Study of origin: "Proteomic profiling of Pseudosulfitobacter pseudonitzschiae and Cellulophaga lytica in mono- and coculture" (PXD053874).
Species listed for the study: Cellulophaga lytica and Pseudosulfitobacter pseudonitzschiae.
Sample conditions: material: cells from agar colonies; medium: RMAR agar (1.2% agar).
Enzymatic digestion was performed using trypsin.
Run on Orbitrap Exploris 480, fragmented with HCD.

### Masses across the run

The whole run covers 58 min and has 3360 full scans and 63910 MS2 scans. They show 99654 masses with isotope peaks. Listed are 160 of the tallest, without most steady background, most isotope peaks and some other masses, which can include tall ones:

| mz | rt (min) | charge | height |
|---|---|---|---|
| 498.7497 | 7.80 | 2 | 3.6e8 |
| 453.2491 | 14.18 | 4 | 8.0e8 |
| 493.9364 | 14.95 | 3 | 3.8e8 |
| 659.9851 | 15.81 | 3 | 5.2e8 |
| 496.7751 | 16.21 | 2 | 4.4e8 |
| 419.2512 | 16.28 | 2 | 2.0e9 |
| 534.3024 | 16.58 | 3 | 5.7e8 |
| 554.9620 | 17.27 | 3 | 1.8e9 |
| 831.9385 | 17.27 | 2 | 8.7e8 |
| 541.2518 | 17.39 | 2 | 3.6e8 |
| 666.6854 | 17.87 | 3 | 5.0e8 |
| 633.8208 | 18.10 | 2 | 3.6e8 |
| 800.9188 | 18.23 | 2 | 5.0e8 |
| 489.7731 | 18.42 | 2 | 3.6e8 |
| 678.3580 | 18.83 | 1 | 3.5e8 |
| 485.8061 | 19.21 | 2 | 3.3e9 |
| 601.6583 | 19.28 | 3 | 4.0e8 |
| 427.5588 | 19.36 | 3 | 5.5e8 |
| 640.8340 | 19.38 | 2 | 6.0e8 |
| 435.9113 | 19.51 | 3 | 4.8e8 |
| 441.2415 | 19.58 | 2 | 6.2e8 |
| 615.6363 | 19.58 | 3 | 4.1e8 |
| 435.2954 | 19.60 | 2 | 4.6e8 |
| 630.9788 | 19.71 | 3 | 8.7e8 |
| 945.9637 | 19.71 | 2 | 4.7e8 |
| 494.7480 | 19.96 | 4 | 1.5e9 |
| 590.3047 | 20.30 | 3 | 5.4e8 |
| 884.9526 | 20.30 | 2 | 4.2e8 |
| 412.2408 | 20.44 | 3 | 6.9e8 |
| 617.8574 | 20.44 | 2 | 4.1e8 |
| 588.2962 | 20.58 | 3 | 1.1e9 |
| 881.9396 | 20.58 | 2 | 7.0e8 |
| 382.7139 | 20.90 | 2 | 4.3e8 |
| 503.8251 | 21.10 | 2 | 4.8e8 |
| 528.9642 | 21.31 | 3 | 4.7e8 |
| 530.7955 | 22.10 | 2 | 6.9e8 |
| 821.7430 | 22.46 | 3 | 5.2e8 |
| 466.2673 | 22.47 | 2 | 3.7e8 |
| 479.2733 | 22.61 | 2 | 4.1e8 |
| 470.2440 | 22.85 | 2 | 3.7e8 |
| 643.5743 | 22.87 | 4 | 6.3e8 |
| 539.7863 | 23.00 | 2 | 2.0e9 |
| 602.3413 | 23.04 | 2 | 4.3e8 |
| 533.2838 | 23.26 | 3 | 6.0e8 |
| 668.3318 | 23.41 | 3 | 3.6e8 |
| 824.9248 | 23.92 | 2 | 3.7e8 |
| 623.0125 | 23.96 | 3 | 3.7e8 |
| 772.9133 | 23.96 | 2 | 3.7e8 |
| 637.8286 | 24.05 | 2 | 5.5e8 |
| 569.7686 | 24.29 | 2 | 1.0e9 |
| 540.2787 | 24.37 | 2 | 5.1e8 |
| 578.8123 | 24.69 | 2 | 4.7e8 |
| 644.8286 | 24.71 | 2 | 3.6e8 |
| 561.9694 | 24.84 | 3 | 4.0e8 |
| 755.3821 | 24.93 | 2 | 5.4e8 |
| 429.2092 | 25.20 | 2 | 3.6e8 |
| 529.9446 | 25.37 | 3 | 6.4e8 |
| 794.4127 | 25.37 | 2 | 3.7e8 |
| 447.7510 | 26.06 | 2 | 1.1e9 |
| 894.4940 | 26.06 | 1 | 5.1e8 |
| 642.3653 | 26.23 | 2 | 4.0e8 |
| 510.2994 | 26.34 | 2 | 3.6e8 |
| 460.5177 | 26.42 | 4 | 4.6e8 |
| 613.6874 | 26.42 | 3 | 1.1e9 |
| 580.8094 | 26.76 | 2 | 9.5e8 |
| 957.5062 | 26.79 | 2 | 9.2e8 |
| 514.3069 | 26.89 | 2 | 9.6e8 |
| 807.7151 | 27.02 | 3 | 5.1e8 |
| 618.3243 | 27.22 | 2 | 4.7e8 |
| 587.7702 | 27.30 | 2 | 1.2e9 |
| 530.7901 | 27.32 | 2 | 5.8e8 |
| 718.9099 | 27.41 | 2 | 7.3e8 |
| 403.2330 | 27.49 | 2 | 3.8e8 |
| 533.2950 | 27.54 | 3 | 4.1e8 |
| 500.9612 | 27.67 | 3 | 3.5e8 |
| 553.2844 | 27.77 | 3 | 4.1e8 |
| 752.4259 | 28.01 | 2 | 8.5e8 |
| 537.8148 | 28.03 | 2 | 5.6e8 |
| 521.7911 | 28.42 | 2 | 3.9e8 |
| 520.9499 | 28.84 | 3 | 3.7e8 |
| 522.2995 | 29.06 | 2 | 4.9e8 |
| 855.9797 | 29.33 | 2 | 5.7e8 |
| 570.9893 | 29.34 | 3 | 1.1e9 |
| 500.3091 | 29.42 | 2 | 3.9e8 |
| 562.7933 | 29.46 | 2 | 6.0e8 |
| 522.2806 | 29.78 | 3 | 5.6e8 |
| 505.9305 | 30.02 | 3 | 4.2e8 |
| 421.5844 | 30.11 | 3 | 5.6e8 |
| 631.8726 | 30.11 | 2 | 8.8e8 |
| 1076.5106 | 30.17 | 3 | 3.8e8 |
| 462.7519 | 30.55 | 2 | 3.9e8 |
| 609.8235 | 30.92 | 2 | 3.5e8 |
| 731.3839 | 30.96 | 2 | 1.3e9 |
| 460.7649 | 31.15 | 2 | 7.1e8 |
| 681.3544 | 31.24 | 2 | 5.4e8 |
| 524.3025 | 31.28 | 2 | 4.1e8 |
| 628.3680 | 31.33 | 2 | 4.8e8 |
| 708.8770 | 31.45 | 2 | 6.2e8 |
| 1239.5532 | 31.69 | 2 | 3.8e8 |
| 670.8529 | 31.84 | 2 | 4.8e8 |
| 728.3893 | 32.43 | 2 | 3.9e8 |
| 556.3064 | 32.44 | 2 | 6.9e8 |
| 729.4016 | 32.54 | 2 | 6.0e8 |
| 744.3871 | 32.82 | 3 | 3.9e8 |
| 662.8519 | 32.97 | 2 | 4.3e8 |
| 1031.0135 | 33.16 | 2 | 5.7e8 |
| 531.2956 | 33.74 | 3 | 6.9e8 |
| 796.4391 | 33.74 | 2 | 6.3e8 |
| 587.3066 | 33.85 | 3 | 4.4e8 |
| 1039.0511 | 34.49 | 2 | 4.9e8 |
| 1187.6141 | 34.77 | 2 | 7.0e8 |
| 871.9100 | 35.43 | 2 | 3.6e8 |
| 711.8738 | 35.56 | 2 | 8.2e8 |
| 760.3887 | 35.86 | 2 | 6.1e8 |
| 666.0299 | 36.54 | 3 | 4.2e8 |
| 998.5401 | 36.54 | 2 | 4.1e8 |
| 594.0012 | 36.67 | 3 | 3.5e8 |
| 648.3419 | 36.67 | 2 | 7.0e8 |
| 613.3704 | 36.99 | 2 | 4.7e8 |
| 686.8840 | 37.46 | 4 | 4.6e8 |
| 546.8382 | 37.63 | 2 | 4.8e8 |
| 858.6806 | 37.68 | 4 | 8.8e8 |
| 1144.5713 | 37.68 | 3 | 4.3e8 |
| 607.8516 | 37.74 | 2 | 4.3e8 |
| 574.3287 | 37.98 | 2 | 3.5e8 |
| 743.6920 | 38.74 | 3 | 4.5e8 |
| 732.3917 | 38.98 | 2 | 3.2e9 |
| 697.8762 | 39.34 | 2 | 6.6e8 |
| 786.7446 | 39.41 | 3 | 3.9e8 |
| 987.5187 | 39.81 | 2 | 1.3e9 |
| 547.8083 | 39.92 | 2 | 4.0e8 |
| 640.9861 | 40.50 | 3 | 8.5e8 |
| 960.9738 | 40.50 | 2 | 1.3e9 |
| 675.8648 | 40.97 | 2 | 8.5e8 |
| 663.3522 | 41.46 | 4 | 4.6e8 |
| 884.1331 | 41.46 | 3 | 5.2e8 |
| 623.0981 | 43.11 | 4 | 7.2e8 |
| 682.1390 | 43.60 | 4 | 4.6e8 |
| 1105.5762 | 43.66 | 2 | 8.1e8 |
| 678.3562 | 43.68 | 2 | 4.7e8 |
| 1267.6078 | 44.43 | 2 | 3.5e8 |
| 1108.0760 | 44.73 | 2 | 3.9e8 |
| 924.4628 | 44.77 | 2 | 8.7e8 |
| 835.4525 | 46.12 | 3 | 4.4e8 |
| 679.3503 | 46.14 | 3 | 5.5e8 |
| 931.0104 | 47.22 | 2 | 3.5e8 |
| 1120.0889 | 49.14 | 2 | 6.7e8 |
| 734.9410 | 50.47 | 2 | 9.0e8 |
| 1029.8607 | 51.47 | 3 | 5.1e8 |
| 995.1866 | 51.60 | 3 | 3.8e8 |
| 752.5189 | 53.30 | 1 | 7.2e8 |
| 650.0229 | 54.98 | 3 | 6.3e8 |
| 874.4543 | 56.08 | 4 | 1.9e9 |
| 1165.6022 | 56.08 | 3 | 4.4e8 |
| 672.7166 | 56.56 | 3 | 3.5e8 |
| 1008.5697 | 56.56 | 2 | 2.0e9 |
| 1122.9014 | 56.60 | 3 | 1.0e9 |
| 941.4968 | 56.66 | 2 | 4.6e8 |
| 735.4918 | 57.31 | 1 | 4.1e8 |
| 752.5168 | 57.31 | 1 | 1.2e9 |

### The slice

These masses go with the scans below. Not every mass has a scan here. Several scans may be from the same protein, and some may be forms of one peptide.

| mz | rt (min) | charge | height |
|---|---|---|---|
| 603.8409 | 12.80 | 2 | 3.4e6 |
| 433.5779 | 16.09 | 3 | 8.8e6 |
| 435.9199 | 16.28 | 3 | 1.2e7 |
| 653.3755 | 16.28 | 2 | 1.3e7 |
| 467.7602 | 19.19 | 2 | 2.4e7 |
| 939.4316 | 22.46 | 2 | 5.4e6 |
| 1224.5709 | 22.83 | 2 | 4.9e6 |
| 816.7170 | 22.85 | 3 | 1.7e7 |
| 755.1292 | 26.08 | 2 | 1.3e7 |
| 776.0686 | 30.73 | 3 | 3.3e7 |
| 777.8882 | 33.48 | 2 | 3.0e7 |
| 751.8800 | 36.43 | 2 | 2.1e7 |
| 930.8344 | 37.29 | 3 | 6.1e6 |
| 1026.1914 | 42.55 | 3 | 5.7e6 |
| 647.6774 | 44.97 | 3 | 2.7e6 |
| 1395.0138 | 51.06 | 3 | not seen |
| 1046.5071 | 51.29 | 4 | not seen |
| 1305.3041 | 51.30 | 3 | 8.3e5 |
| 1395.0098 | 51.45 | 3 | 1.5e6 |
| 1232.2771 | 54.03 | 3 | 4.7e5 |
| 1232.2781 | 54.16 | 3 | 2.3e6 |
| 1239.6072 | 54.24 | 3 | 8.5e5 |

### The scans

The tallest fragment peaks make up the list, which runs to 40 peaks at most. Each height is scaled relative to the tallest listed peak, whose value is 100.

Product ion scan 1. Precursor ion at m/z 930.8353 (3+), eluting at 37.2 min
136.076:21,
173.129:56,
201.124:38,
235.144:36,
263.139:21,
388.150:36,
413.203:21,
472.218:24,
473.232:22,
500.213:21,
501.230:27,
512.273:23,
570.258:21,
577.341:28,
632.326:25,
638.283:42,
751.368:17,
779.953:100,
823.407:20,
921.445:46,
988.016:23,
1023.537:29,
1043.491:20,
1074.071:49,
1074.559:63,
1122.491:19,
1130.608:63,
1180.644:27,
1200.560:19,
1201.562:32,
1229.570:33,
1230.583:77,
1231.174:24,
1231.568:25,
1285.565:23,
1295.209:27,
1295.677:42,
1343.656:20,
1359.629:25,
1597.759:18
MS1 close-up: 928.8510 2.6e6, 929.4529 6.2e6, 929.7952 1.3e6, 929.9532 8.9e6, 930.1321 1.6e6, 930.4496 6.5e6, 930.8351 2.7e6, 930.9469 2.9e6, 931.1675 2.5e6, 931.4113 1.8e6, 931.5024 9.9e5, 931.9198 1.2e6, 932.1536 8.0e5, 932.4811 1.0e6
Best match: TVETVLTAWDDPRVAVLYKPTEASK selected as M+1, very likely, 90%
Peak annotations:
136.076:21 Imm-Y,
173.129:56 a2,
201.124:38 b2,
235.144:36 none,
263.139:21 none,
388.150:36 none,
413.203:21 b4-H2O,
472.218:24 none,
473.232:22 none,
500.213:21 none,
501.230:27 none,
512.273:23 b5-H2O,
570.258:21 none,
577.341:28 none,
632.326:25 y6,
638.283:42 none,
751.368:17 none,
779.953:100 y14²⁺,
823.407:20 none,
921.445:46 none,
988.016:23 y17²⁺,
1023.537:29 y18²⁺,
1043.491:20 none,
1074.071:49 y19²⁺,
1074.559:63 none,
1122.491:19 none,
1130.608:63 y20²⁺,
1180.644:27 none,
1200.560:19 none,
1201.562:32 none,
1229.570:33 none,
1230.583:77 none,
1231.174:24 none,
1231.568:25 none,
1285.565:23 none,
1295.209:27 none,
1295.677:42 none,
1343.656:20 none,
1359.629:25 none,
1597.759:18 none

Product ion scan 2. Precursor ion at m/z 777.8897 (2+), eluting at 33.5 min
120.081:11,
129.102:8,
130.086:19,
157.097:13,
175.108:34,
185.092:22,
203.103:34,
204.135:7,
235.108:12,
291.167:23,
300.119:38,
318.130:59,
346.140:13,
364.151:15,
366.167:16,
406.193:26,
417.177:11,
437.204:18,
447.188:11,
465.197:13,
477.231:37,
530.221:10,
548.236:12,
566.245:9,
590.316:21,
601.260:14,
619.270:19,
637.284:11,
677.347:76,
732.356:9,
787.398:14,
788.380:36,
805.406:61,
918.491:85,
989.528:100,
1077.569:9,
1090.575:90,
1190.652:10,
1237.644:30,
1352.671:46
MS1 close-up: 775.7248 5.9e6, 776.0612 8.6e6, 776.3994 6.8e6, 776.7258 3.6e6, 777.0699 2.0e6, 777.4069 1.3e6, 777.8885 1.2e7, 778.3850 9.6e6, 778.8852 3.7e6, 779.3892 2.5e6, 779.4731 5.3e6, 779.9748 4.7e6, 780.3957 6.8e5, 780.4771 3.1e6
Best match: TTDFTALQSLADSGK, near certain, 99%
Peak annotations:
120.081:11 Imm-F,
129.102:8 y1-H2O,
130.086:19 y1-NH3,
157.097:13 none,
175.108:34 a2,
185.092:22 b2-H2O,
203.103:34 b2,
204.135:7 y2,
235.108:12 none,
291.167:23 y3,
300.119:38 b3-H2O,
318.130:59 b3,
346.140:13 int(TDF-H2O),
364.151:15 int(TDF),
366.167:16 none,
406.193:26 y4,
417.177:11 none,
437.204:18 a4,
447.188:11 b4-H2O,
465.197:13 b4,
477.231:37 y5,
530.221:10 none,
548.236:12 b5-H2O,
566.245:9 b5,
590.316:21 y6,
601.260:14 none,
619.270:19 b6-H2O,
637.284:11 b6,
677.347:76 y7,
732.356:9 b7-H2O,
787.398:14 y8-H2O,
788.380:36 y8-NH3,
805.406:61 y8,
918.491:85 y9,
989.528:100 y10,
1077.569:9 none,
1090.575:90 y11,
1190.652:10 none,
1237.644:30 y12,
1352.671:46 y13

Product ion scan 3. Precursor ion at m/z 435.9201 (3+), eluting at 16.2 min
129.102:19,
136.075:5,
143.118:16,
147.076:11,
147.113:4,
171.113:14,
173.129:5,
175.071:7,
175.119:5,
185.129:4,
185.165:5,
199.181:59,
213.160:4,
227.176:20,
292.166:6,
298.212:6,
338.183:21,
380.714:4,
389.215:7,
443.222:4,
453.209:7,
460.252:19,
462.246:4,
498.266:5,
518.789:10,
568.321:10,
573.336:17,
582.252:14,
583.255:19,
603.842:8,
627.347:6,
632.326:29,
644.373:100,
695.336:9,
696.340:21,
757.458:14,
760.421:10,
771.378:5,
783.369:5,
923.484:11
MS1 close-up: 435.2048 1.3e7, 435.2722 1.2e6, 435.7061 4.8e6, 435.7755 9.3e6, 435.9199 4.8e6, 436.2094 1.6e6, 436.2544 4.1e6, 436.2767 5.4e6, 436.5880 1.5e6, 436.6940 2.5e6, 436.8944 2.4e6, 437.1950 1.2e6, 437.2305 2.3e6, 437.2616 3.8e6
Best match: VAVLYKPTEASK, near certain, 99%
Peak annotations:
129.102:19 y1-H2O,
136.075:5 Imm-Y,
143.118:16 a2,
147.076:11 none,
147.113:4 y1,
171.113:14 b2,
173.129:5 none,
175.071:7 none,
175.119:5 none,
185.129:4 none,
185.165:5 none,
199.181:59 none,
213.160:4 none,
227.176:20 none,
292.166:6 none,
298.212:6 none,
338.183:21 none,
380.714:4 y7²⁺,
389.215:7 none,
443.222:4 none,
453.209:7 none,
460.252:19 none,
462.246:4 y8²⁺,
498.266:5 none,
518.789:10 y9²⁺,
568.321:10 y10²⁺,
573.336:17 none,
582.252:14 none,
583.255:19 none,
603.842:8 y11²⁺,
627.347:6 none,
632.326:29 y6,
644.373:100 none,
695.336:9 none,
696.340:21 none,
757.458:14 none,
760.421:10 y7,
771.378:5 none,
783.369:5 none,
923.484:11 y8
Probably co-isolated: IIAIANQK (2+), giving b2 227.18, b3 298.21, y3 389.22, y4 460.25, y5 573.34, y6 644.37, y7 757.46

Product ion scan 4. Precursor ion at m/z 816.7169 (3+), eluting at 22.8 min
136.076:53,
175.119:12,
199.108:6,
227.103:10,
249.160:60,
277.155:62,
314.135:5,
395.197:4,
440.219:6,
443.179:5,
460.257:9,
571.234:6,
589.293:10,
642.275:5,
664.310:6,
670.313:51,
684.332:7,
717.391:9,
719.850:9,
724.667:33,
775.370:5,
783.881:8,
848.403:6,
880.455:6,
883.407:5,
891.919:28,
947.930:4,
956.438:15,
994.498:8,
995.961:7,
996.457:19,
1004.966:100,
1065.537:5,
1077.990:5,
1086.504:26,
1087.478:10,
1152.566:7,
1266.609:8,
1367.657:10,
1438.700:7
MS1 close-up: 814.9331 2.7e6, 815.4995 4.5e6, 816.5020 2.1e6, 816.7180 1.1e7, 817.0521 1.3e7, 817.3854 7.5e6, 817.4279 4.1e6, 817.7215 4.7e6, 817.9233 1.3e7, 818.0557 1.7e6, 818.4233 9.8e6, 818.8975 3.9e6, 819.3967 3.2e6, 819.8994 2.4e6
Best match: YLYPESEQATNSANYKEAVDR, near certain, 99%
Peak annotations:
136.076:53 Imm-Y,
175.119:12 y1,
199.108:6 int(PE-CO),
227.103:10 int(PE),
249.160:60 a2,
277.155:62 b2,
314.135:5 int(PES),
395.197:4 none,
440.219:6 b3,
443.179:5 int(PESE),
460.257:9 y4,
571.234:6 int(PESEQ),
589.293:10 y5,
642.275:5 int(PESEQA),
664.310:6 none,
670.313:51 y18³⁺,
684.332:7 y12²⁺,
717.391:9 y6,
719.850:9 y13²⁺,
724.667:33 y19³⁺,
775.370:5 y14-NH3²⁺,
783.881:8 y14²⁺,
848.403:6 y15²⁺,
880.455:6 y7,
883.407:5 y16-NH3²⁺,
891.919:28 y16²⁺,
947.930:4 y17-NH3²⁺,
956.438:15 y17²⁺,
994.498:8 y8,
995.961:7 y18-H2O²⁺,
996.457:19 y18-NH3²⁺,
1004.966:100 y18²⁺,
1065.537:5 y9,
1077.990:5 y19-NH3²⁺,
1086.504:26 y19²⁺,
1087.478:10 none,
1152.566:7 y10,
1266.609:8 y11,
1367.657:10 y12,
1438.700:7 y13

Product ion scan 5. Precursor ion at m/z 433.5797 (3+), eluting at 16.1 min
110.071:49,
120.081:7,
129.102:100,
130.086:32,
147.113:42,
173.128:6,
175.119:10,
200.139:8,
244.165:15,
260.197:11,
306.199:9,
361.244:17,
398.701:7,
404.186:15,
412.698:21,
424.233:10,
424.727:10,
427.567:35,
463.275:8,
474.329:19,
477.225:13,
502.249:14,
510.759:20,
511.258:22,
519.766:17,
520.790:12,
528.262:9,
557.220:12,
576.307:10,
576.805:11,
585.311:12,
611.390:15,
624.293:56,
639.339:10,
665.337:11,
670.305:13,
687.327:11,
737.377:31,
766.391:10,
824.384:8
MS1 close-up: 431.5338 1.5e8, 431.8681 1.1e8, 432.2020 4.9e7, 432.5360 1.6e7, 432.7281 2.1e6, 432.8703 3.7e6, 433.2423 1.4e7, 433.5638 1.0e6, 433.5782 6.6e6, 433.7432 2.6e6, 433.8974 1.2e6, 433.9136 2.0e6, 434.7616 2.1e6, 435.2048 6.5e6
Best match: no reliable match

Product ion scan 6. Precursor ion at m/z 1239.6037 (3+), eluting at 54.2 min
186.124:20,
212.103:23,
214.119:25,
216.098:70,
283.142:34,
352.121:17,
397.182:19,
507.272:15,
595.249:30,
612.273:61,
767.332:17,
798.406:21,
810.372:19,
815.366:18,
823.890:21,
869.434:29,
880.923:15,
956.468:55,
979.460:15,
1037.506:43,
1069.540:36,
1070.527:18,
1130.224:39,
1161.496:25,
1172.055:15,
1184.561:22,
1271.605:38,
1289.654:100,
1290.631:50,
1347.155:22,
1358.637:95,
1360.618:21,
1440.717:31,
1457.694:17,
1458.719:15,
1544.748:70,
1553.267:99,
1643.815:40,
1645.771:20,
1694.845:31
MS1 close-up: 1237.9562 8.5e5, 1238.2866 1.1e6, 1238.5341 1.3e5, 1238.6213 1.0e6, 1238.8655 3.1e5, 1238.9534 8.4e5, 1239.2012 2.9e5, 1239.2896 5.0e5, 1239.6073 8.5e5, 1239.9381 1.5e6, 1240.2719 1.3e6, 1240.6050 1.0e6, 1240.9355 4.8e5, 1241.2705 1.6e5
Best match: NTNPNAPESVDPQFLLTNVVSVSSDLSAYQQGFR and a sodium ion in place of a proton (+21.982 Da), position not fixed by the fragments, toss-up, 40%
Peak annotations:
186.124:20 int(NV-CO),
212.103:23 int(NP),
214.119:25 int(NV),
216.098:70 b2,
283.142:34 int(PNA),
352.121:17 none,
397.182:19 int(NPNA),
507.272:15 y4,
595.249:30 b6-NH3,
612.273:61 b6,
767.332:17 none,
798.406:21 none,
810.372:19 none,
815.366:18 none,
823.890:21 none,
869.434:29 y7,
880.923:15 none,
956.468:55 y8,
979.460:15 none,
1037.506:43 none,
1069.540:36 y9,
1070.527:18 none,
1130.224:39 none,
1161.496:25 b11,
1172.055:15 none,
1184.561:22 y10,
1271.605:38 y11,
1289.654:100 none,
1290.631:50 none,
1347.155:22 y24²⁺,
1358.637:95 y12,
1360.618:21 none,
1440.717:31 none,
1457.694:17 y13,
1458.719:15 none,
1544.748:70 y14,
1553.267:99 y28²⁺,
1643.815:40 y15,
1645.771:20 y30²⁺,
1694.845:31 none

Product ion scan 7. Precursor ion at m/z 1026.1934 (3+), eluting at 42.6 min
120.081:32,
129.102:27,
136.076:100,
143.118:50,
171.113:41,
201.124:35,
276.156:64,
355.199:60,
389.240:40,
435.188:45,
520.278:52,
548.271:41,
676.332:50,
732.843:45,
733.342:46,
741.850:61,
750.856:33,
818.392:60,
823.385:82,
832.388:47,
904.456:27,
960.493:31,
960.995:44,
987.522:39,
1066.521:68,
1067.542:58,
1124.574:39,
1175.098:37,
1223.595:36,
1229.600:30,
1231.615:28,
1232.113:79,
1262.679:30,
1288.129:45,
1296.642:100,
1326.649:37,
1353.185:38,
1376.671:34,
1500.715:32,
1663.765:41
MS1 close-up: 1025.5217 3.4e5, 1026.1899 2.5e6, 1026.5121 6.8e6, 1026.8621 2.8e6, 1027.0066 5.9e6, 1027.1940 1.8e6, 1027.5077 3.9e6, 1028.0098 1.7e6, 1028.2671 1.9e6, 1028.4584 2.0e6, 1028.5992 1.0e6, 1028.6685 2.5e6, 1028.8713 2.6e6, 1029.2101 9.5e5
Best match: AVTTLENTNNVIQGDIMFQGDLNKWVR, toss-up, 60%
Peak annotations:
120.081:32 Imm-F,
129.102:27 none,
136.076:100 none,
143.118:50 a2,
171.113:41 b2,
201.124:35 none,
276.156:64 none,
355.199:60 b4-H2O,
389.240:40 none,
435.188:45 none,
520.278:52 none,
548.271:41 none,
676.332:50 none,
732.843:45 none,
733.342:46 none,
741.850:61 none,
750.856:33 none,
818.392:60 none,
823.385:82 none,
832.388:47 none,
904.456:27 none,
960.493:31 y16²⁺,
960.995:44 y16²⁺+i,
987.522:39 none,
1066.521:68 none,
1067.542:58 none,
1124.574:39 none,
1175.098:37 none,
1223.595:36 none,
1229.600:30 none,
1231.615:28 y21²⁺,
1232.113:79 y21²⁺+i,
1262.679:30 none,
1288.129:45 none,
1296.642:100 none,
1326.649:37 none,
1353.185:38 none,
1376.671:34 y11-NH3,
1500.715:32 none,
1663.765:41 none
Probably co-isolated: FTEGIQFKDPYSSYISGL (2+), giving y3 276.16, y4 389.24, b4 435.19, b5 548.27, b6 676.33, b9 1066.52, y11 1229.60, b14 1663.77

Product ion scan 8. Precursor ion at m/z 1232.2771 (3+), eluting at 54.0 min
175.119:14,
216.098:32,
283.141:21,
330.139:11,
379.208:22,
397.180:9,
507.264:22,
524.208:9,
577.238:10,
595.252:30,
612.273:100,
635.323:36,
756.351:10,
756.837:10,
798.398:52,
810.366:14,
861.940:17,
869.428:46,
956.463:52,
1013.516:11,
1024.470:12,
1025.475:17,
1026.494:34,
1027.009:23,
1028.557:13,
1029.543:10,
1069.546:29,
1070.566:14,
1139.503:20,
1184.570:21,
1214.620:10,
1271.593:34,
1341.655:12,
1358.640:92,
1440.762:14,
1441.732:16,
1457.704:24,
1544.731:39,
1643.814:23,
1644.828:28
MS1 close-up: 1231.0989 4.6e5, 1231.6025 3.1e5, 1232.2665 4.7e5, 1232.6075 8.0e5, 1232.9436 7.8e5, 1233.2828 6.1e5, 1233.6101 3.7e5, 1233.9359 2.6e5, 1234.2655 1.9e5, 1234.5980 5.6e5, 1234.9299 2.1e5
Best match: NTNPNAPESVDPQFLLTNVVSVSSDLSAYQQGFR, near certain, 99%
Peak annotations:
175.119:14 y1,
216.098:32 b2,
283.141:21 int(PNA),
330.139:11 b3,
379.208:22 y3,
397.180:9 int(NPNA),
507.264:22 y4,
524.208:9 b5-NH3,
577.238:10 none,
595.252:30 b6-NH3,
612.273:100 b6,
635.323:36 y5,
756.351:10 none,
756.837:10 none,
798.398:52 y6,
810.366:14 none,
861.940:17 none,
869.428:46 y7,
956.463:52 y8,
1013.516:11 none,
1024.470:12 b10,
1025.475:17 none,
1026.494:34 none,
1027.009:23 y19-H2O²⁺,
1028.557:13 none,
1029.543:10 none,
1069.546:29 y9,
1070.566:14 none,
1139.503:20 b11,
1184.570:21 y10,
1214.620:10 none,
1271.593:34 y11,
1341.655:12 none,
1358.640:92 y12,
1440.762:14 none,
1441.732:16 none,
1457.704:24 y13,
1544.731:39 y14,
1643.814:23 y15,
1644.828:28 y15+i

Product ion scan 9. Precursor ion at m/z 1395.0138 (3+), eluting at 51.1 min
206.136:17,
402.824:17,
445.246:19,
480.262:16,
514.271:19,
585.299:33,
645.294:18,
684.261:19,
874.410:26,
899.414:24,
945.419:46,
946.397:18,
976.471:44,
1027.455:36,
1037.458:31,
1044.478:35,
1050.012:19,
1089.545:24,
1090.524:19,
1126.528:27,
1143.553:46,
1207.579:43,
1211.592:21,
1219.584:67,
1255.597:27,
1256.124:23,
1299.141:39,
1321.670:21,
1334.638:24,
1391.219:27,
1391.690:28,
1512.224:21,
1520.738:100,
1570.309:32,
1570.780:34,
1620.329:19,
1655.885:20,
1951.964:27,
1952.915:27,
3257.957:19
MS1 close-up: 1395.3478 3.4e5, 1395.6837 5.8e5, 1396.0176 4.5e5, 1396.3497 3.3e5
Best match: LMQSNADNAVVPYLASAPNQFPMFNAALGLYQEHTMTK, very likely, 90%
Peak annotations:
206.136:17 none,
402.824:17 none,
445.246:19 int(PYLA),
480.262:16 none,
514.271:19 none,
585.299:33 none,
645.294:18 b6,
684.261:19 none,
874.410:26 y7,
899.414:24 none,
945.419:46 b9,
946.397:18 none,
976.471:44 y17²⁺,
1027.455:36 b10-NH3,
1037.458:31 y8,
1044.478:35 b10,
1050.012:19 y18²⁺,
1089.545:24 none,
1090.524:19 none,
1126.528:27 b11-NH3,
1143.553:46 b11,
1207.579:43 y10,
1211.592:21 none,
1219.584:67 y21²⁺,
1255.597:27 none,
1256.124:23 none,
1299.141:39 none,
1321.670:21 none,
1334.638:24 none,
1391.219:27 none,
1391.690:28 y12,
1512.224:21 y27-NH3²⁺,
1520.738:100 y27²⁺,
1570.309:32 none,
1570.780:34 b15-NH3,
1620.329:19 none,
1655.885:20 none,
1951.964:27 y17,
1952.915:27 none,
3257.957:19 none

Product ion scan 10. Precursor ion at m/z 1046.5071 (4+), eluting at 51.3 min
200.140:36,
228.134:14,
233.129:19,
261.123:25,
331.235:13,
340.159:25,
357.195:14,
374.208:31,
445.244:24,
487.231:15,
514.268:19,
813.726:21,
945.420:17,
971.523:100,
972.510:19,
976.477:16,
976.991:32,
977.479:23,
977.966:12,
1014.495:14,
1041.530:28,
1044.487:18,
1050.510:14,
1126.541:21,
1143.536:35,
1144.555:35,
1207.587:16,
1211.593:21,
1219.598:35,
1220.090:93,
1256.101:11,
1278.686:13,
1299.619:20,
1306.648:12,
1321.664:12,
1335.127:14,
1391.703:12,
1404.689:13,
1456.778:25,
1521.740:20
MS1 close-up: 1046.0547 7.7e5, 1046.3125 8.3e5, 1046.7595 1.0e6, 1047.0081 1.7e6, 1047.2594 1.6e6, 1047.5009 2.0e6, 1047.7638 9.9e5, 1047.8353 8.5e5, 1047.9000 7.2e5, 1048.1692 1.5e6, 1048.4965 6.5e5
Same neutral mass as scan 9, at another charge and at about the same time. The peaks in common include scan 9's b9, b10, b11, y10, y12, y17²⁺ and y21²⁺.
Best match: LMQSNADNAVVPYLASAPNQFPMFNAALGLYQEHTMTK, toss-up, 60%
Peak annotations:
200.140:36 none,
228.134:14 none,
233.129:19 none,
261.123:25 none,
331.235:13 none,
340.159:25 none,
357.195:14 none,
374.208:31 none,
445.244:24 none,
487.231:15 none,
514.268:19 none,
813.726:21 none,
945.420:17 b9,
971.523:100 none,
972.510:19 none,
976.477:16 y17²⁺,
976.991:32 none,
977.479:23 none,
977.966:12 none,
1014.495:14 none,
1041.530:28 none,
1044.487:18 b10,
1050.510:14 none,
1126.541:21 b11-NH3,
1143.536:35 b11,
1144.555:35 none,
1207.587:16 y10,
1211.593:21 none,
1219.598:35 y21²⁺,
1220.090:93 y21²⁺+i,
1256.101:11 none,
1278.686:13 none,
1299.619:20 none,
1306.648:12 none,
1321.664:12 none,
1335.127:14 none,
1391.703:12 y12,
1404.689:13 none,
1456.778:25 none,
1521.740:20 none

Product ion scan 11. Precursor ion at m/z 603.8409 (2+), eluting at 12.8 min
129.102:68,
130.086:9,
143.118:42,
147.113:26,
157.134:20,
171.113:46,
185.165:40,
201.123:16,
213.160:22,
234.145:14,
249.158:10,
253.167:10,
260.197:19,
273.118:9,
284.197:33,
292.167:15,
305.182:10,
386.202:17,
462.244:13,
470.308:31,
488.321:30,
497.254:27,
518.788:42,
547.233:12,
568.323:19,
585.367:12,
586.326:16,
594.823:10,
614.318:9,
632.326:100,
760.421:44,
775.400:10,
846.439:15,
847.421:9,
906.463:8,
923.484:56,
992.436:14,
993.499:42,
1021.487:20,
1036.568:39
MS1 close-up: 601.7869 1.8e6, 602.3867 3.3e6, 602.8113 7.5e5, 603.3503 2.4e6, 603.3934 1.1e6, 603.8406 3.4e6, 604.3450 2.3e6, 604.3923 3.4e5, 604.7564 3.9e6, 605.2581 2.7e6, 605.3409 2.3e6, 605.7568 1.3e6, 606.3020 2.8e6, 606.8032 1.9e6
Against scan 3, the neutral mass is about 99.07 Da lighter. The peaks in common include scan 3's y1, y6, y7, y8, y8²⁺, y9²⁺ and y10²⁺.
Best match: AVLYKPTEASK, near certain, 99%
Peak annotations:
129.102:68 y1-H2O,
130.086:9 y1-NH3,
143.118:42 a2,
147.113:26 y1,
157.134:20 none,
171.113:46 b2,
185.165:40 int(VL-CO),
201.123:16 none,
213.160:22 int(VL),
234.145:14 y2,
249.158:10 none,
253.167:10 none,
260.197:19 none,
273.118:9 none,
284.197:33 b3,
292.167:15 int(YK),
305.182:10 y3,
386.202:17 none,
462.244:13 y8²⁺,
470.308:31 none,
488.321:30 none,
497.254:27 none,
518.788:42 y9²⁺,
547.233:12 none,
568.323:19 y10²⁺,
585.367:12 none,
586.326:16 none,
594.823:10 none,
614.318:9 y6-H2O,
632.326:100 y6,
760.421:44 y7,
775.400:10 none,
846.439:15 none,
847.421:9 none,
906.463:8 y8-NH3,
923.484:56 y8,
992.436:14 none,
993.499:42 none,
1021.487:20 none,
1036.568:39 y9

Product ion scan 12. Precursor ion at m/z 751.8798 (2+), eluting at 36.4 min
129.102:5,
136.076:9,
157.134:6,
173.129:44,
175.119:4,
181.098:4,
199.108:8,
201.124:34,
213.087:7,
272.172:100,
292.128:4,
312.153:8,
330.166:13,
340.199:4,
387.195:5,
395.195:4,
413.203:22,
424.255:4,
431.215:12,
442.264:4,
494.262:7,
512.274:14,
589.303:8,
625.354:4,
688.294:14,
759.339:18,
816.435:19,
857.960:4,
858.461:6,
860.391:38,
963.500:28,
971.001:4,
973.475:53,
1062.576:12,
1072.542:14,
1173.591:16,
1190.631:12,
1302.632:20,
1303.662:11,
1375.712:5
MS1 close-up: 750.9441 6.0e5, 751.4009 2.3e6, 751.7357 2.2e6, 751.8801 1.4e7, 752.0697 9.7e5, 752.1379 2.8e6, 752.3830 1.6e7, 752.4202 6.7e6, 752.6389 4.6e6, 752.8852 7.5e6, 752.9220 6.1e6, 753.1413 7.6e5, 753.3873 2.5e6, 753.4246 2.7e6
Best match: TVETVLTAWDDPR, near certain, 99%
Peak annotations:
129.102:5 none,
136.076:9 none,
157.134:6 none,
173.129:44 a2,
175.119:4 y1,
181.098:4 none,
199.108:8 none,
201.124:34 b2,
213.087:7 int(DP),
272.172:100 y2,
292.128:4 none,
312.153:8 b3-H2O,
330.166:13 b3,
340.199:4 none,
387.195:5 y3,
395.195:4 none,
413.203:22 b4-H2O,
424.255:4 none,
431.215:12 b4,
442.264:4 none,
494.262:7 none,
512.274:14 b5-H2O,
589.303:8 none,
625.354:4 b6-H2O,
688.294:14 none,
759.339:18 y6,
816.435:19 none,
857.960:4 none,
858.461:6 none,
860.391:38 y7,
963.500:28 none,
971.001:4 none,
973.475:53 y8,
1062.576:12 none,
1072.542:14 y9,
1173.591:16 y10,
1190.631:12 none,
1302.632:20 y11,
1303.662:11 none,
1375.712:5 none

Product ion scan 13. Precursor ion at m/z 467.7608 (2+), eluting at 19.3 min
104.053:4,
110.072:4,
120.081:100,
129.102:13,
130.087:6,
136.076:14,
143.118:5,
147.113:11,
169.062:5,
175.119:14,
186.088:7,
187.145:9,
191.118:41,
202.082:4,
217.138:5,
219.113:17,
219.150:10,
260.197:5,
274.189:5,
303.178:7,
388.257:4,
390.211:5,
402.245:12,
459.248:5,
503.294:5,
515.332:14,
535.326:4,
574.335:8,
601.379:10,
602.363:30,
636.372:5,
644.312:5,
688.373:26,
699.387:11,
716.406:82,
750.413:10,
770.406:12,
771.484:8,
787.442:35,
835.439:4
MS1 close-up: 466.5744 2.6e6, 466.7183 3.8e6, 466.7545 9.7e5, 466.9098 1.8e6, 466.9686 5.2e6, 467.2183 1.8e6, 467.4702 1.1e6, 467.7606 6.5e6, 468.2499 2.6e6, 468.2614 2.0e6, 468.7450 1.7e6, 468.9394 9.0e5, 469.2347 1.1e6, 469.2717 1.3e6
Best match: FANSLQVR, near certain, 99%
Peak annotations:
104.053:4 none,
110.072:4 none,
120.081:100 Imm-F,
129.102:13 none,
130.087:6 none,
136.076:14 none,
143.118:5 none,
147.113:11 none,
169.062:5 none,
175.119:14 y1,
186.088:7 int(AN),
187.145:9 none,
191.118:41 a2,
202.082:4 int(NS),
217.138:5 none,
219.113:17 b2,
219.150:10 none,
260.197:5 none,
274.189:5 y2,
303.178:7 none,
388.257:4 none,
390.211:5 none,
402.245:12 y3,
459.248:5 precursor-NH3²⁺,
503.294:5 none,
515.332:14 y4,
535.326:4 none,
574.335:8 none,
601.379:10 none,
602.363:30 y5,
636.372:5 none,
644.312:5 b6-NH3,
688.373:26 none,
699.387:11 y6-NH3,
716.406:82 y6,
750.413:10 none,
770.406:12 none,
771.484:8 none,
787.442:35 y7,
835.439:4 none

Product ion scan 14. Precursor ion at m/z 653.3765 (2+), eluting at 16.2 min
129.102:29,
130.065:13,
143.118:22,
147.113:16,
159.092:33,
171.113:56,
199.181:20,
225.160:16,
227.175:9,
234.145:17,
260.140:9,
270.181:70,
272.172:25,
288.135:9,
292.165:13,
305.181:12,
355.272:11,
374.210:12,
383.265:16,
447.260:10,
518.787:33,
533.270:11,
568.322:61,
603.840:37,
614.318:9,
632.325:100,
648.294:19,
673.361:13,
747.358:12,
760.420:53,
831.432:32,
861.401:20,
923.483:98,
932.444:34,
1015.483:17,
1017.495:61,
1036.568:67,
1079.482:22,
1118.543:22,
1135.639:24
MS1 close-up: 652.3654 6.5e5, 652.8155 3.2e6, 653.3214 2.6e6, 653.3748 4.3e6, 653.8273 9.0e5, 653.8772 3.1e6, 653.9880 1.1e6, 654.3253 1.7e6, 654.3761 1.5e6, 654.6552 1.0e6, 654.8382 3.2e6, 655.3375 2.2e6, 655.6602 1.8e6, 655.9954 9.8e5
Same neutral mass as scan 3, in a different charge state and at about the same time. The peaks in common include that scan's b2, y1, y6, y7, y8, y9²⁺, y10²⁺ and y11²⁺.
Best match: VAVLYKPTEASK, near certain, 99%
Peak annotations:
129.102:29 y1-H2O,
130.065:13 none,
143.118:22 a2,
147.113:16 y1,
159.092:33 none,
171.113:56 b2,
199.181:20 none,
225.160:16 none,
227.175:9 none,
234.145:17 y2,
260.140:9 none,
270.181:70 b3,
272.172:25 none,
288.135:9 none,
292.165:13 int(YK),
305.181:12 y3,
355.272:11 a4,
374.210:12 none,
383.265:16 b4,
447.260:10 int(AVLY),
518.787:33 y9²⁺,
533.270:11 none,
568.322:61 y10²⁺,
603.840:37 y11²⁺,
614.318:9 y6-H2O,
632.325:100 y6,
648.294:19 none,
673.361:13 none,
747.358:12 none,
760.420:53 y7,
831.432:32 none,
861.401:20 none,
923.483:98 y8,
932.444:34 none,
1015.483:17 none,
1017.495:61 none,
1036.568:67 y9,
1079.482:22 none,
1118.543:22 none,
1135.639:24 y10
Probably co-isolated: IIM(ox)ANVDSAAER (2+), giving b2 227.18, b3 374.21, y5 533.27, y6 648.29, y7 747.36, y8 861.40, y9 932.44, y10 1079.48

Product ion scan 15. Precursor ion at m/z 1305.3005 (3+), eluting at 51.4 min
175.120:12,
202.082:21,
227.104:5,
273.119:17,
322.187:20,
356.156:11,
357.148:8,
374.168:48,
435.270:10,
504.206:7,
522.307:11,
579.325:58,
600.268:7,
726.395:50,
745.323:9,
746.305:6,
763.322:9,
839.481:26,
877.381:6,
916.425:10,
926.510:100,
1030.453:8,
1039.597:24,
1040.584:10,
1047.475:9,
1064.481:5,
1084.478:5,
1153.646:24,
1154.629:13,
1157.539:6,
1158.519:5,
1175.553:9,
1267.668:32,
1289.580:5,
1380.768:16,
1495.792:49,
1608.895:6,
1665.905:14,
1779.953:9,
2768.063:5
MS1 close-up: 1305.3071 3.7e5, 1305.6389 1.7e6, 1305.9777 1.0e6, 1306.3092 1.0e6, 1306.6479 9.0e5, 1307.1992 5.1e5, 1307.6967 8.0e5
Best match: NSATPEYNGLQNGQSSSTINANGIDLNNISLFGSIFR, near certain, 99%
Peak annotations:
175.120:12 y1,
202.082:21 b2,
227.104:5 int(PE),
273.119:17 b3,
322.187:20 y2,
356.156:11 b4-H2O,
357.148:8 none,
374.168:48 b4,
435.270:10 y3,
504.206:7 none,
522.307:11 y4,
579.325:58 y5,
600.268:7 b6,
726.395:50 y6,
745.323:9 b7-H2O,
746.305:6 b7-NH3,
763.322:9 b7,
839.481:26 y7,
877.381:6 b8,
916.425:10 none,
926.510:100 y8,
1030.453:8 b10-NH3,
1039.597:24 y9,
1040.584:10 none,
1047.475:9 b10,
1064.481:5 none,
1084.478:5 none,
1153.646:24 y10,
1154.629:13 none,
1157.539:6 b11-H2O,
1158.519:5 b11-NH3,
1175.553:9 b11,
1267.668:32 y11,
1289.580:5 b12,
1380.768:16 y12,
1495.792:49 y13,
1608.895:6 y14,
1665.905:14 y15,
1779.953:9 y16,
2768.063:5 none

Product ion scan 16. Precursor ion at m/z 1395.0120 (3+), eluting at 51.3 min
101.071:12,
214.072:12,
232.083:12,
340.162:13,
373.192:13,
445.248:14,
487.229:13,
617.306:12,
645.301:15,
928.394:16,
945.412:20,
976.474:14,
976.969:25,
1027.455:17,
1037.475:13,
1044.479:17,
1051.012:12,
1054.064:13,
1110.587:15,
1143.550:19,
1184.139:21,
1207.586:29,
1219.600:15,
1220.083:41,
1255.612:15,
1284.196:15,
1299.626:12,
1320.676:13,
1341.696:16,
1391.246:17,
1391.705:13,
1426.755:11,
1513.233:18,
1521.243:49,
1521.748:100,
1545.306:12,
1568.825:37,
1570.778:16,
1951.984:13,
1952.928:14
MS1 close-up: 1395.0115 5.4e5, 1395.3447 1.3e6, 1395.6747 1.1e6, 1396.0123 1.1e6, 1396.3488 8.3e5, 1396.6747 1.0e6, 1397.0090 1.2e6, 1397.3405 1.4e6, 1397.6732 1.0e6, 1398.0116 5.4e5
The same precursor as scan 9 and at about the same time. Shared peaks include that scan's b9, b10, b11, y8, y10, y12, y17²⁺ and y21²⁺.
Best match: LMQSNADNAVVPYLASAPNQFPMFNAALGLYQEHTMTK, very likely, 90%
Peak annotations:
101.071:12 Imm-Q,
214.072:12 none,
232.083:12 none,
340.162:13 int(PNQ),
373.192:13 b3,
445.248:14 int(PYLA),
487.229:13 int(PNQF),
617.306:12 y5,
645.301:15 b6,
928.394:16 b9-NH3,
945.412:20 b9,
976.474:14 y17²⁺,
976.969:25 y17²⁺+i,
1027.455:17 b10-NH3,
1037.475:13 y8,
1044.479:17 b10,
1051.012:12 none,
1054.064:13 none,
1110.587:15 none,
1143.550:19 b11,
1184.139:21 none,
1207.586:29 y10,
1219.600:15 y21²⁺,
1220.083:41 none,
1255.612:15 none,
1284.196:15 none,
1299.626:12 none,
1320.676:13 y11,
1341.696:16 none,
1391.246:17 none,
1391.705:13 y12,
1426.755:11 none,
1513.233:18 none,
1521.243:49 none,
1521.748:100 none,
1545.306:12 none,
1568.825:37 none,
1570.778:16 b15-NH3,
1951.984:13 none,
1952.928:14 none

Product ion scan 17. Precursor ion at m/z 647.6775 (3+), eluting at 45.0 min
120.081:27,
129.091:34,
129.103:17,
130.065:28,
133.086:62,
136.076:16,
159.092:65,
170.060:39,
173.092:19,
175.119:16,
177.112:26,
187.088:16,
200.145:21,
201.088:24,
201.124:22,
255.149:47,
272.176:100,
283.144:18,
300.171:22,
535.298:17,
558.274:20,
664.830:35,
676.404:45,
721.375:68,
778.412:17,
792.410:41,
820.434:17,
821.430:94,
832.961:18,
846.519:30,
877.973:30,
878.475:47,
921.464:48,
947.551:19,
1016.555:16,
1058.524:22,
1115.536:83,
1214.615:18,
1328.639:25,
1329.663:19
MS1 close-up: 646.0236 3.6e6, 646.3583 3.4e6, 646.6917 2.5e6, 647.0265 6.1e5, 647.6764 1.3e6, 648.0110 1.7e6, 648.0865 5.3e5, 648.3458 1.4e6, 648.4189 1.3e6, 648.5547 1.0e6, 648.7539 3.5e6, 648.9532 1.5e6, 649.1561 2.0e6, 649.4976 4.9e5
Best match: WLSLINVGHEAWFNVR, near certain, 99%
Peak annotations:
120.081:27 Imm-F,
129.091:34 none,
129.103:17 none,
130.065:28 none,
133.086:62 none,
136.076:16 none,
159.092:65 Imm-W,
170.060:39 none,
173.092:19 int(EA-CO),
175.119:16 y1,
177.112:26 none,
187.088:16 none,
200.145:21 none,
201.088:24 int(EA),
201.124:22 int(LS),
255.149:47 none,
272.176:100 a2,
283.144:18 none,
300.171:22 b2,
535.298:17 y4,
558.274:20 y9²⁺,
664.830:35 y11²⁺,
676.404:45 none,
721.375:68 y5,
778.412:17 none,
792.410:41 y6,
820.434:17 none,
821.430:94 y14²⁺,
832.961:18 none,
846.519:30 none,
877.973:30 y15²⁺,
878.475:47 y15²⁺+i,
921.464:48 y7,
947.551:19 none,
1016.555:16 none,
1058.524:22 y8,
1115.536:83 y9,
1214.615:18 y10,
1328.639:25 y11,
1329.663:19 none

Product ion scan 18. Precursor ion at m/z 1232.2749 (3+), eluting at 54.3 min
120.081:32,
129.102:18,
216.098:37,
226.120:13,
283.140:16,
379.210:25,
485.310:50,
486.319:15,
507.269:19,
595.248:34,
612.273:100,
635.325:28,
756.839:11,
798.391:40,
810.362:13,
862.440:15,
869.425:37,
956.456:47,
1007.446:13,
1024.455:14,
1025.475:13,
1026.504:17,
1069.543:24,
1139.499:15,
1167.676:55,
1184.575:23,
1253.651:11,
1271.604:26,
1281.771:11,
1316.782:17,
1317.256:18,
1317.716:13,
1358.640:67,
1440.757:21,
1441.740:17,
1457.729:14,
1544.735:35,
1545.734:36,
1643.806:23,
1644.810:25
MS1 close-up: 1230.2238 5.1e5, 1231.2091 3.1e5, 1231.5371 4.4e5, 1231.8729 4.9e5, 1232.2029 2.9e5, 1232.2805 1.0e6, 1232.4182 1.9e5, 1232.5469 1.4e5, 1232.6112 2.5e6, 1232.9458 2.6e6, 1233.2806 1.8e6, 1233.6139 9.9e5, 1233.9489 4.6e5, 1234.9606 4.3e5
Same precursor as scan 8 and at about the same time. Recurring here: scan 8's y7, y8, y9, y10, y11, y12, y14 and y15.
Best match: NTNPNAPESVDPQFLLTNVVSVSSDLSAYQQGFR, near certain, 99%
Peak annotations:
120.081:32 Imm-F,
129.102:18 none,
216.098:37 b2,
226.120:13 int(PQ),
283.140:16 int(PNA),
379.210:25 y3,
485.310:50 none,
486.319:15 none,
507.269:19 y4,
595.248:34 b6-NH3,
612.273:100 b6,
635.325:28 y5,
756.839:11 none,
798.391:40 y6,
810.362:13 none,
862.440:15 none,
869.425:37 y7,
956.456:47 y8,
1007.446:13 b10-NH3,
1024.455:14 none,
1025.475:13 none,
1026.504:17 none,
1069.543:24 y9,
1139.499:15 b11,
1167.676:55 none,
1184.575:23 y10,
1253.651:11 none,
1271.604:26 y11,
1281.771:11 none,
1316.782:17 none,
1317.256:18 none,
1317.716:13 none,
1358.640:67 y12,
1440.757:21 none,
1441.740:17 none,
1457.729:14 none,
1544.735:35 y14,
1545.734:36 y14+i,
1643.806:23 y15,
1644.810:25 y15+i

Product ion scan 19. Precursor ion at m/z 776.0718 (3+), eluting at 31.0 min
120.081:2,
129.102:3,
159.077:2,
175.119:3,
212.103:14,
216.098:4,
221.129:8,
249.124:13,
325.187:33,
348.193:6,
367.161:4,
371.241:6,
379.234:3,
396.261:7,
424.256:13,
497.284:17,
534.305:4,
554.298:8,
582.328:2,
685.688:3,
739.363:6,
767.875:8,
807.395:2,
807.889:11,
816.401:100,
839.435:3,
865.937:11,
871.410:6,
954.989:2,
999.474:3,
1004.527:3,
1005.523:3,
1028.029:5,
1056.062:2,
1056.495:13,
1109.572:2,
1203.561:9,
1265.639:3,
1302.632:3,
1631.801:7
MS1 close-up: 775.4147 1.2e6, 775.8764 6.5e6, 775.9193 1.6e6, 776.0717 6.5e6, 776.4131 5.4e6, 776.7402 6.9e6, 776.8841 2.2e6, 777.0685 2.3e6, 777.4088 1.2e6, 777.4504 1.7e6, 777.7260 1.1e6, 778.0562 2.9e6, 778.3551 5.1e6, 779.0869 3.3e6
Best match: TGIPNLVPGPDNFNNNKYPVR, near certain, 99%
Peak annotations:
120.081:2 Imm-F,
129.102:3 none,
159.077:2 b2,
175.119:3 y1,
212.103:14 int(PN),
216.098:4 none,
221.129:8 none,
249.124:13 none,
325.187:33 int(IPN),
348.193:6 none,
367.161:4 int(PGPD),
371.241:6 y3,
379.234:3 none,
396.261:7 none,
424.256:13 int(PNLV),
497.284:17 none,
534.305:4 y4,
554.298:8 none,
582.328:2 none,
685.688:3 y18³⁺,
739.363:6 y12²⁺,
767.875:8 y13²⁺,
807.395:2 y14-H2O²⁺,
807.889:11 y14-NH3²⁺,
816.401:100 y14²⁺,
839.435:3 none,
865.937:11 y15²⁺,
871.410:6 none,
954.989:2 none,
999.474:3 none,
1004.527:3 y8,
1005.523:3 y8+i,
1028.029:5 y18²⁺,
1056.062:2 none,
1056.495:13 none,
1109.572:2 none,
1203.561:9 none,
1265.639:3 y10,
1302.632:3 none,
1631.801:7 y14

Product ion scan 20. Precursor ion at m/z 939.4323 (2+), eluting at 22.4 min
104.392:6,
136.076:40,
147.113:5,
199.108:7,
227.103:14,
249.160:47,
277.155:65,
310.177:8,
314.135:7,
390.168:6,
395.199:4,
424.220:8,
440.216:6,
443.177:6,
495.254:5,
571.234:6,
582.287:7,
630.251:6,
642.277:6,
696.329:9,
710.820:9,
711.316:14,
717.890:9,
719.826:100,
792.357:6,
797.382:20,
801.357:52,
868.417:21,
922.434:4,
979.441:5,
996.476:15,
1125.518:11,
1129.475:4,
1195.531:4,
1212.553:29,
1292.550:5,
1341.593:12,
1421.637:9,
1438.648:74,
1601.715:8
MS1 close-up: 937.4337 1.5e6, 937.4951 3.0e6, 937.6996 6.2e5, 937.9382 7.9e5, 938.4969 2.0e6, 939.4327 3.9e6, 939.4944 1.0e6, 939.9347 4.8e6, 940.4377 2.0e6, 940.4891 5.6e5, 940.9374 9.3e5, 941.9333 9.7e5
Against scan 4, this peptide measures about 570.28 Da lighter. Recurring here: that scan's b2 and b3. Shifted by that mass: scan 4's y6 to 147.11 (y1 here), y7 to 310.18 (y2 here), y8 to 424.22 (y3 here), y9 to 495.25 (y4 here), y10 to 582.29 (y5 here).
Best match: YLYPESEQATNSANYK, near certain, 99%
Peak annotations:
104.392:6 none,
136.076:40 Imm-Y,
147.113:5 y1,
199.108:7 int(PE-CO),
227.103:14 int(PE),
249.160:47 a2,
277.155:65 b2,
310.177:8 y2,
314.135:7 int(PES),
390.168:6 int(YPE),
395.199:4 none,
424.220:8 y3,
440.216:6 b3,
443.177:6 int(PESE),
495.254:5 y4,
571.234:6 int(PESEQ),
582.287:7 y5,
630.251:6 none,
642.277:6 int(PESEQA),
696.329:9 y6,
710.820:9 y13-H2O²⁺,
711.316:14 y13-NH3²⁺,
717.890:9 none,
719.826:100 y13²⁺,
792.357:6 y14-H2O²⁺,
797.382:20 y7,
801.357:52 y14²⁺,
868.417:21 y8,
922.434:4 none,
979.441:5 y9-NH3,
996.476:15 y9,
1125.518:11 y10,
1129.475:4 none,
1195.531:4 y11-NH3,
1212.553:29 y11,
1292.550:5 none,
1341.593:12 y12,
1421.637:9 none,
1438.648:74 y13,
1601.715:8 y14

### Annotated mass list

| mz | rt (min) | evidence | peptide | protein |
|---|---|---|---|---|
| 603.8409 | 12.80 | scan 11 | AVLYKPTEASK | Lipoprotein (F0RHT5) |
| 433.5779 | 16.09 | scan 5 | unknown | - |
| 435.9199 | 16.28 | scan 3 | VAVLYKPTEASK | Lipoprotein (F0RHT5) |
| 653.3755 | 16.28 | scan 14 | VAVLYKPTEASK | Lipoprotein (F0RHT5) |
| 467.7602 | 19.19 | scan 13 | FANSLQVR | Lipoprotein (F0RHT5) |
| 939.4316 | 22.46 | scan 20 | YLYPESEQATNSANYK | Lipoprotein (F0RHT5) |
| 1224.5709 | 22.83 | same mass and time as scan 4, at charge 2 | YLYPESEQATNSANYKEAVDR | Lipoprotein (F0RHT5) |
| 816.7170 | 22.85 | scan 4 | YLYPESEQATNSANYKEAVDR | Lipoprotein (F0RHT5) |
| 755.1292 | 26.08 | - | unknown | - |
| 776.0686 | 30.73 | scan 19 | TGIPNLVPGPDNFNNNKYPVR | Lipoprotein (F0RHT5) |
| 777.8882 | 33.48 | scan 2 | TTDFTALQSLADSGK | Lipoprotein (F0RHT5) |
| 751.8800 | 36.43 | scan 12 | TVETVLTAWDDPR | Lipoprotein (F0RHT5) |
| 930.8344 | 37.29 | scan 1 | TVETVLTAWDDPRVAVLYKPTEASK selected as M+1 | Lipoprotein (F0RHT5) |
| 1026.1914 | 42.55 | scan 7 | AVTTLENTNNVIQGDIMFQGDLNKWVR (uncertain) | Lipoprotein (F0RHT5), if the peptide is right |
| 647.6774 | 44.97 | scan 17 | WLSLINVGHEAWFNVR | Lipoprotein (F0RHT5) |
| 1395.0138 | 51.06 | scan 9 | LMQSNADNAVVPYLASAPNQFPMFNAALGLYQEHTMTK | Lipoprotein (F0RHT5) |
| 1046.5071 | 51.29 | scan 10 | LMQSNADNAVVPYLASAPNQFPMFNAALGLYQEHTMTK (uncertain) | Lipoprotein (F0RHT5), if the peptide is right |
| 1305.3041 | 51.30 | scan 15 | NSATPEYNGLQNGQSSSTINANGIDLNNISLFGSIFR | Lipoprotein (F0RHT5) |
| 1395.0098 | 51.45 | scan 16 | LMQSNADNAVVPYLASAPNQFPMFNAALGLYQEHTMTK | Lipoprotein (F0RHT5) |
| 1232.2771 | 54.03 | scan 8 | NTNPNAPESVDPQFLLTNVVSVSSDLSAYQQGFR | Lipoprotein (F0RHT5) |
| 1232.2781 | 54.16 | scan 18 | NTNPNAPESVDPQFLLTNVVSVSSDLSAYQQGFR | Lipoprotein (F0RHT5) |
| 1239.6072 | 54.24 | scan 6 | NTNPNAPESVDPQFLLTNVVSVSSDLSAYQQGFR plus a sodium ion in place of a proton (+21.982 Da), site not determined (only a guess) | Lipoprotein (F0RHT5), if the peptide is right |

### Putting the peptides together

- Scans 1, 2, 3, 4, 8, 9, 11, 12, 13, 14, 15, 16, 17, 18, 19 and 20: 13 peptides of Lipoprotein (Celly_1372, F0RHT5). These scans cover residues 29-62, 201-208, 217-331, 410-425 and 427-468 of its 482 residues. Scans 6, 7 and 10 may belong here too.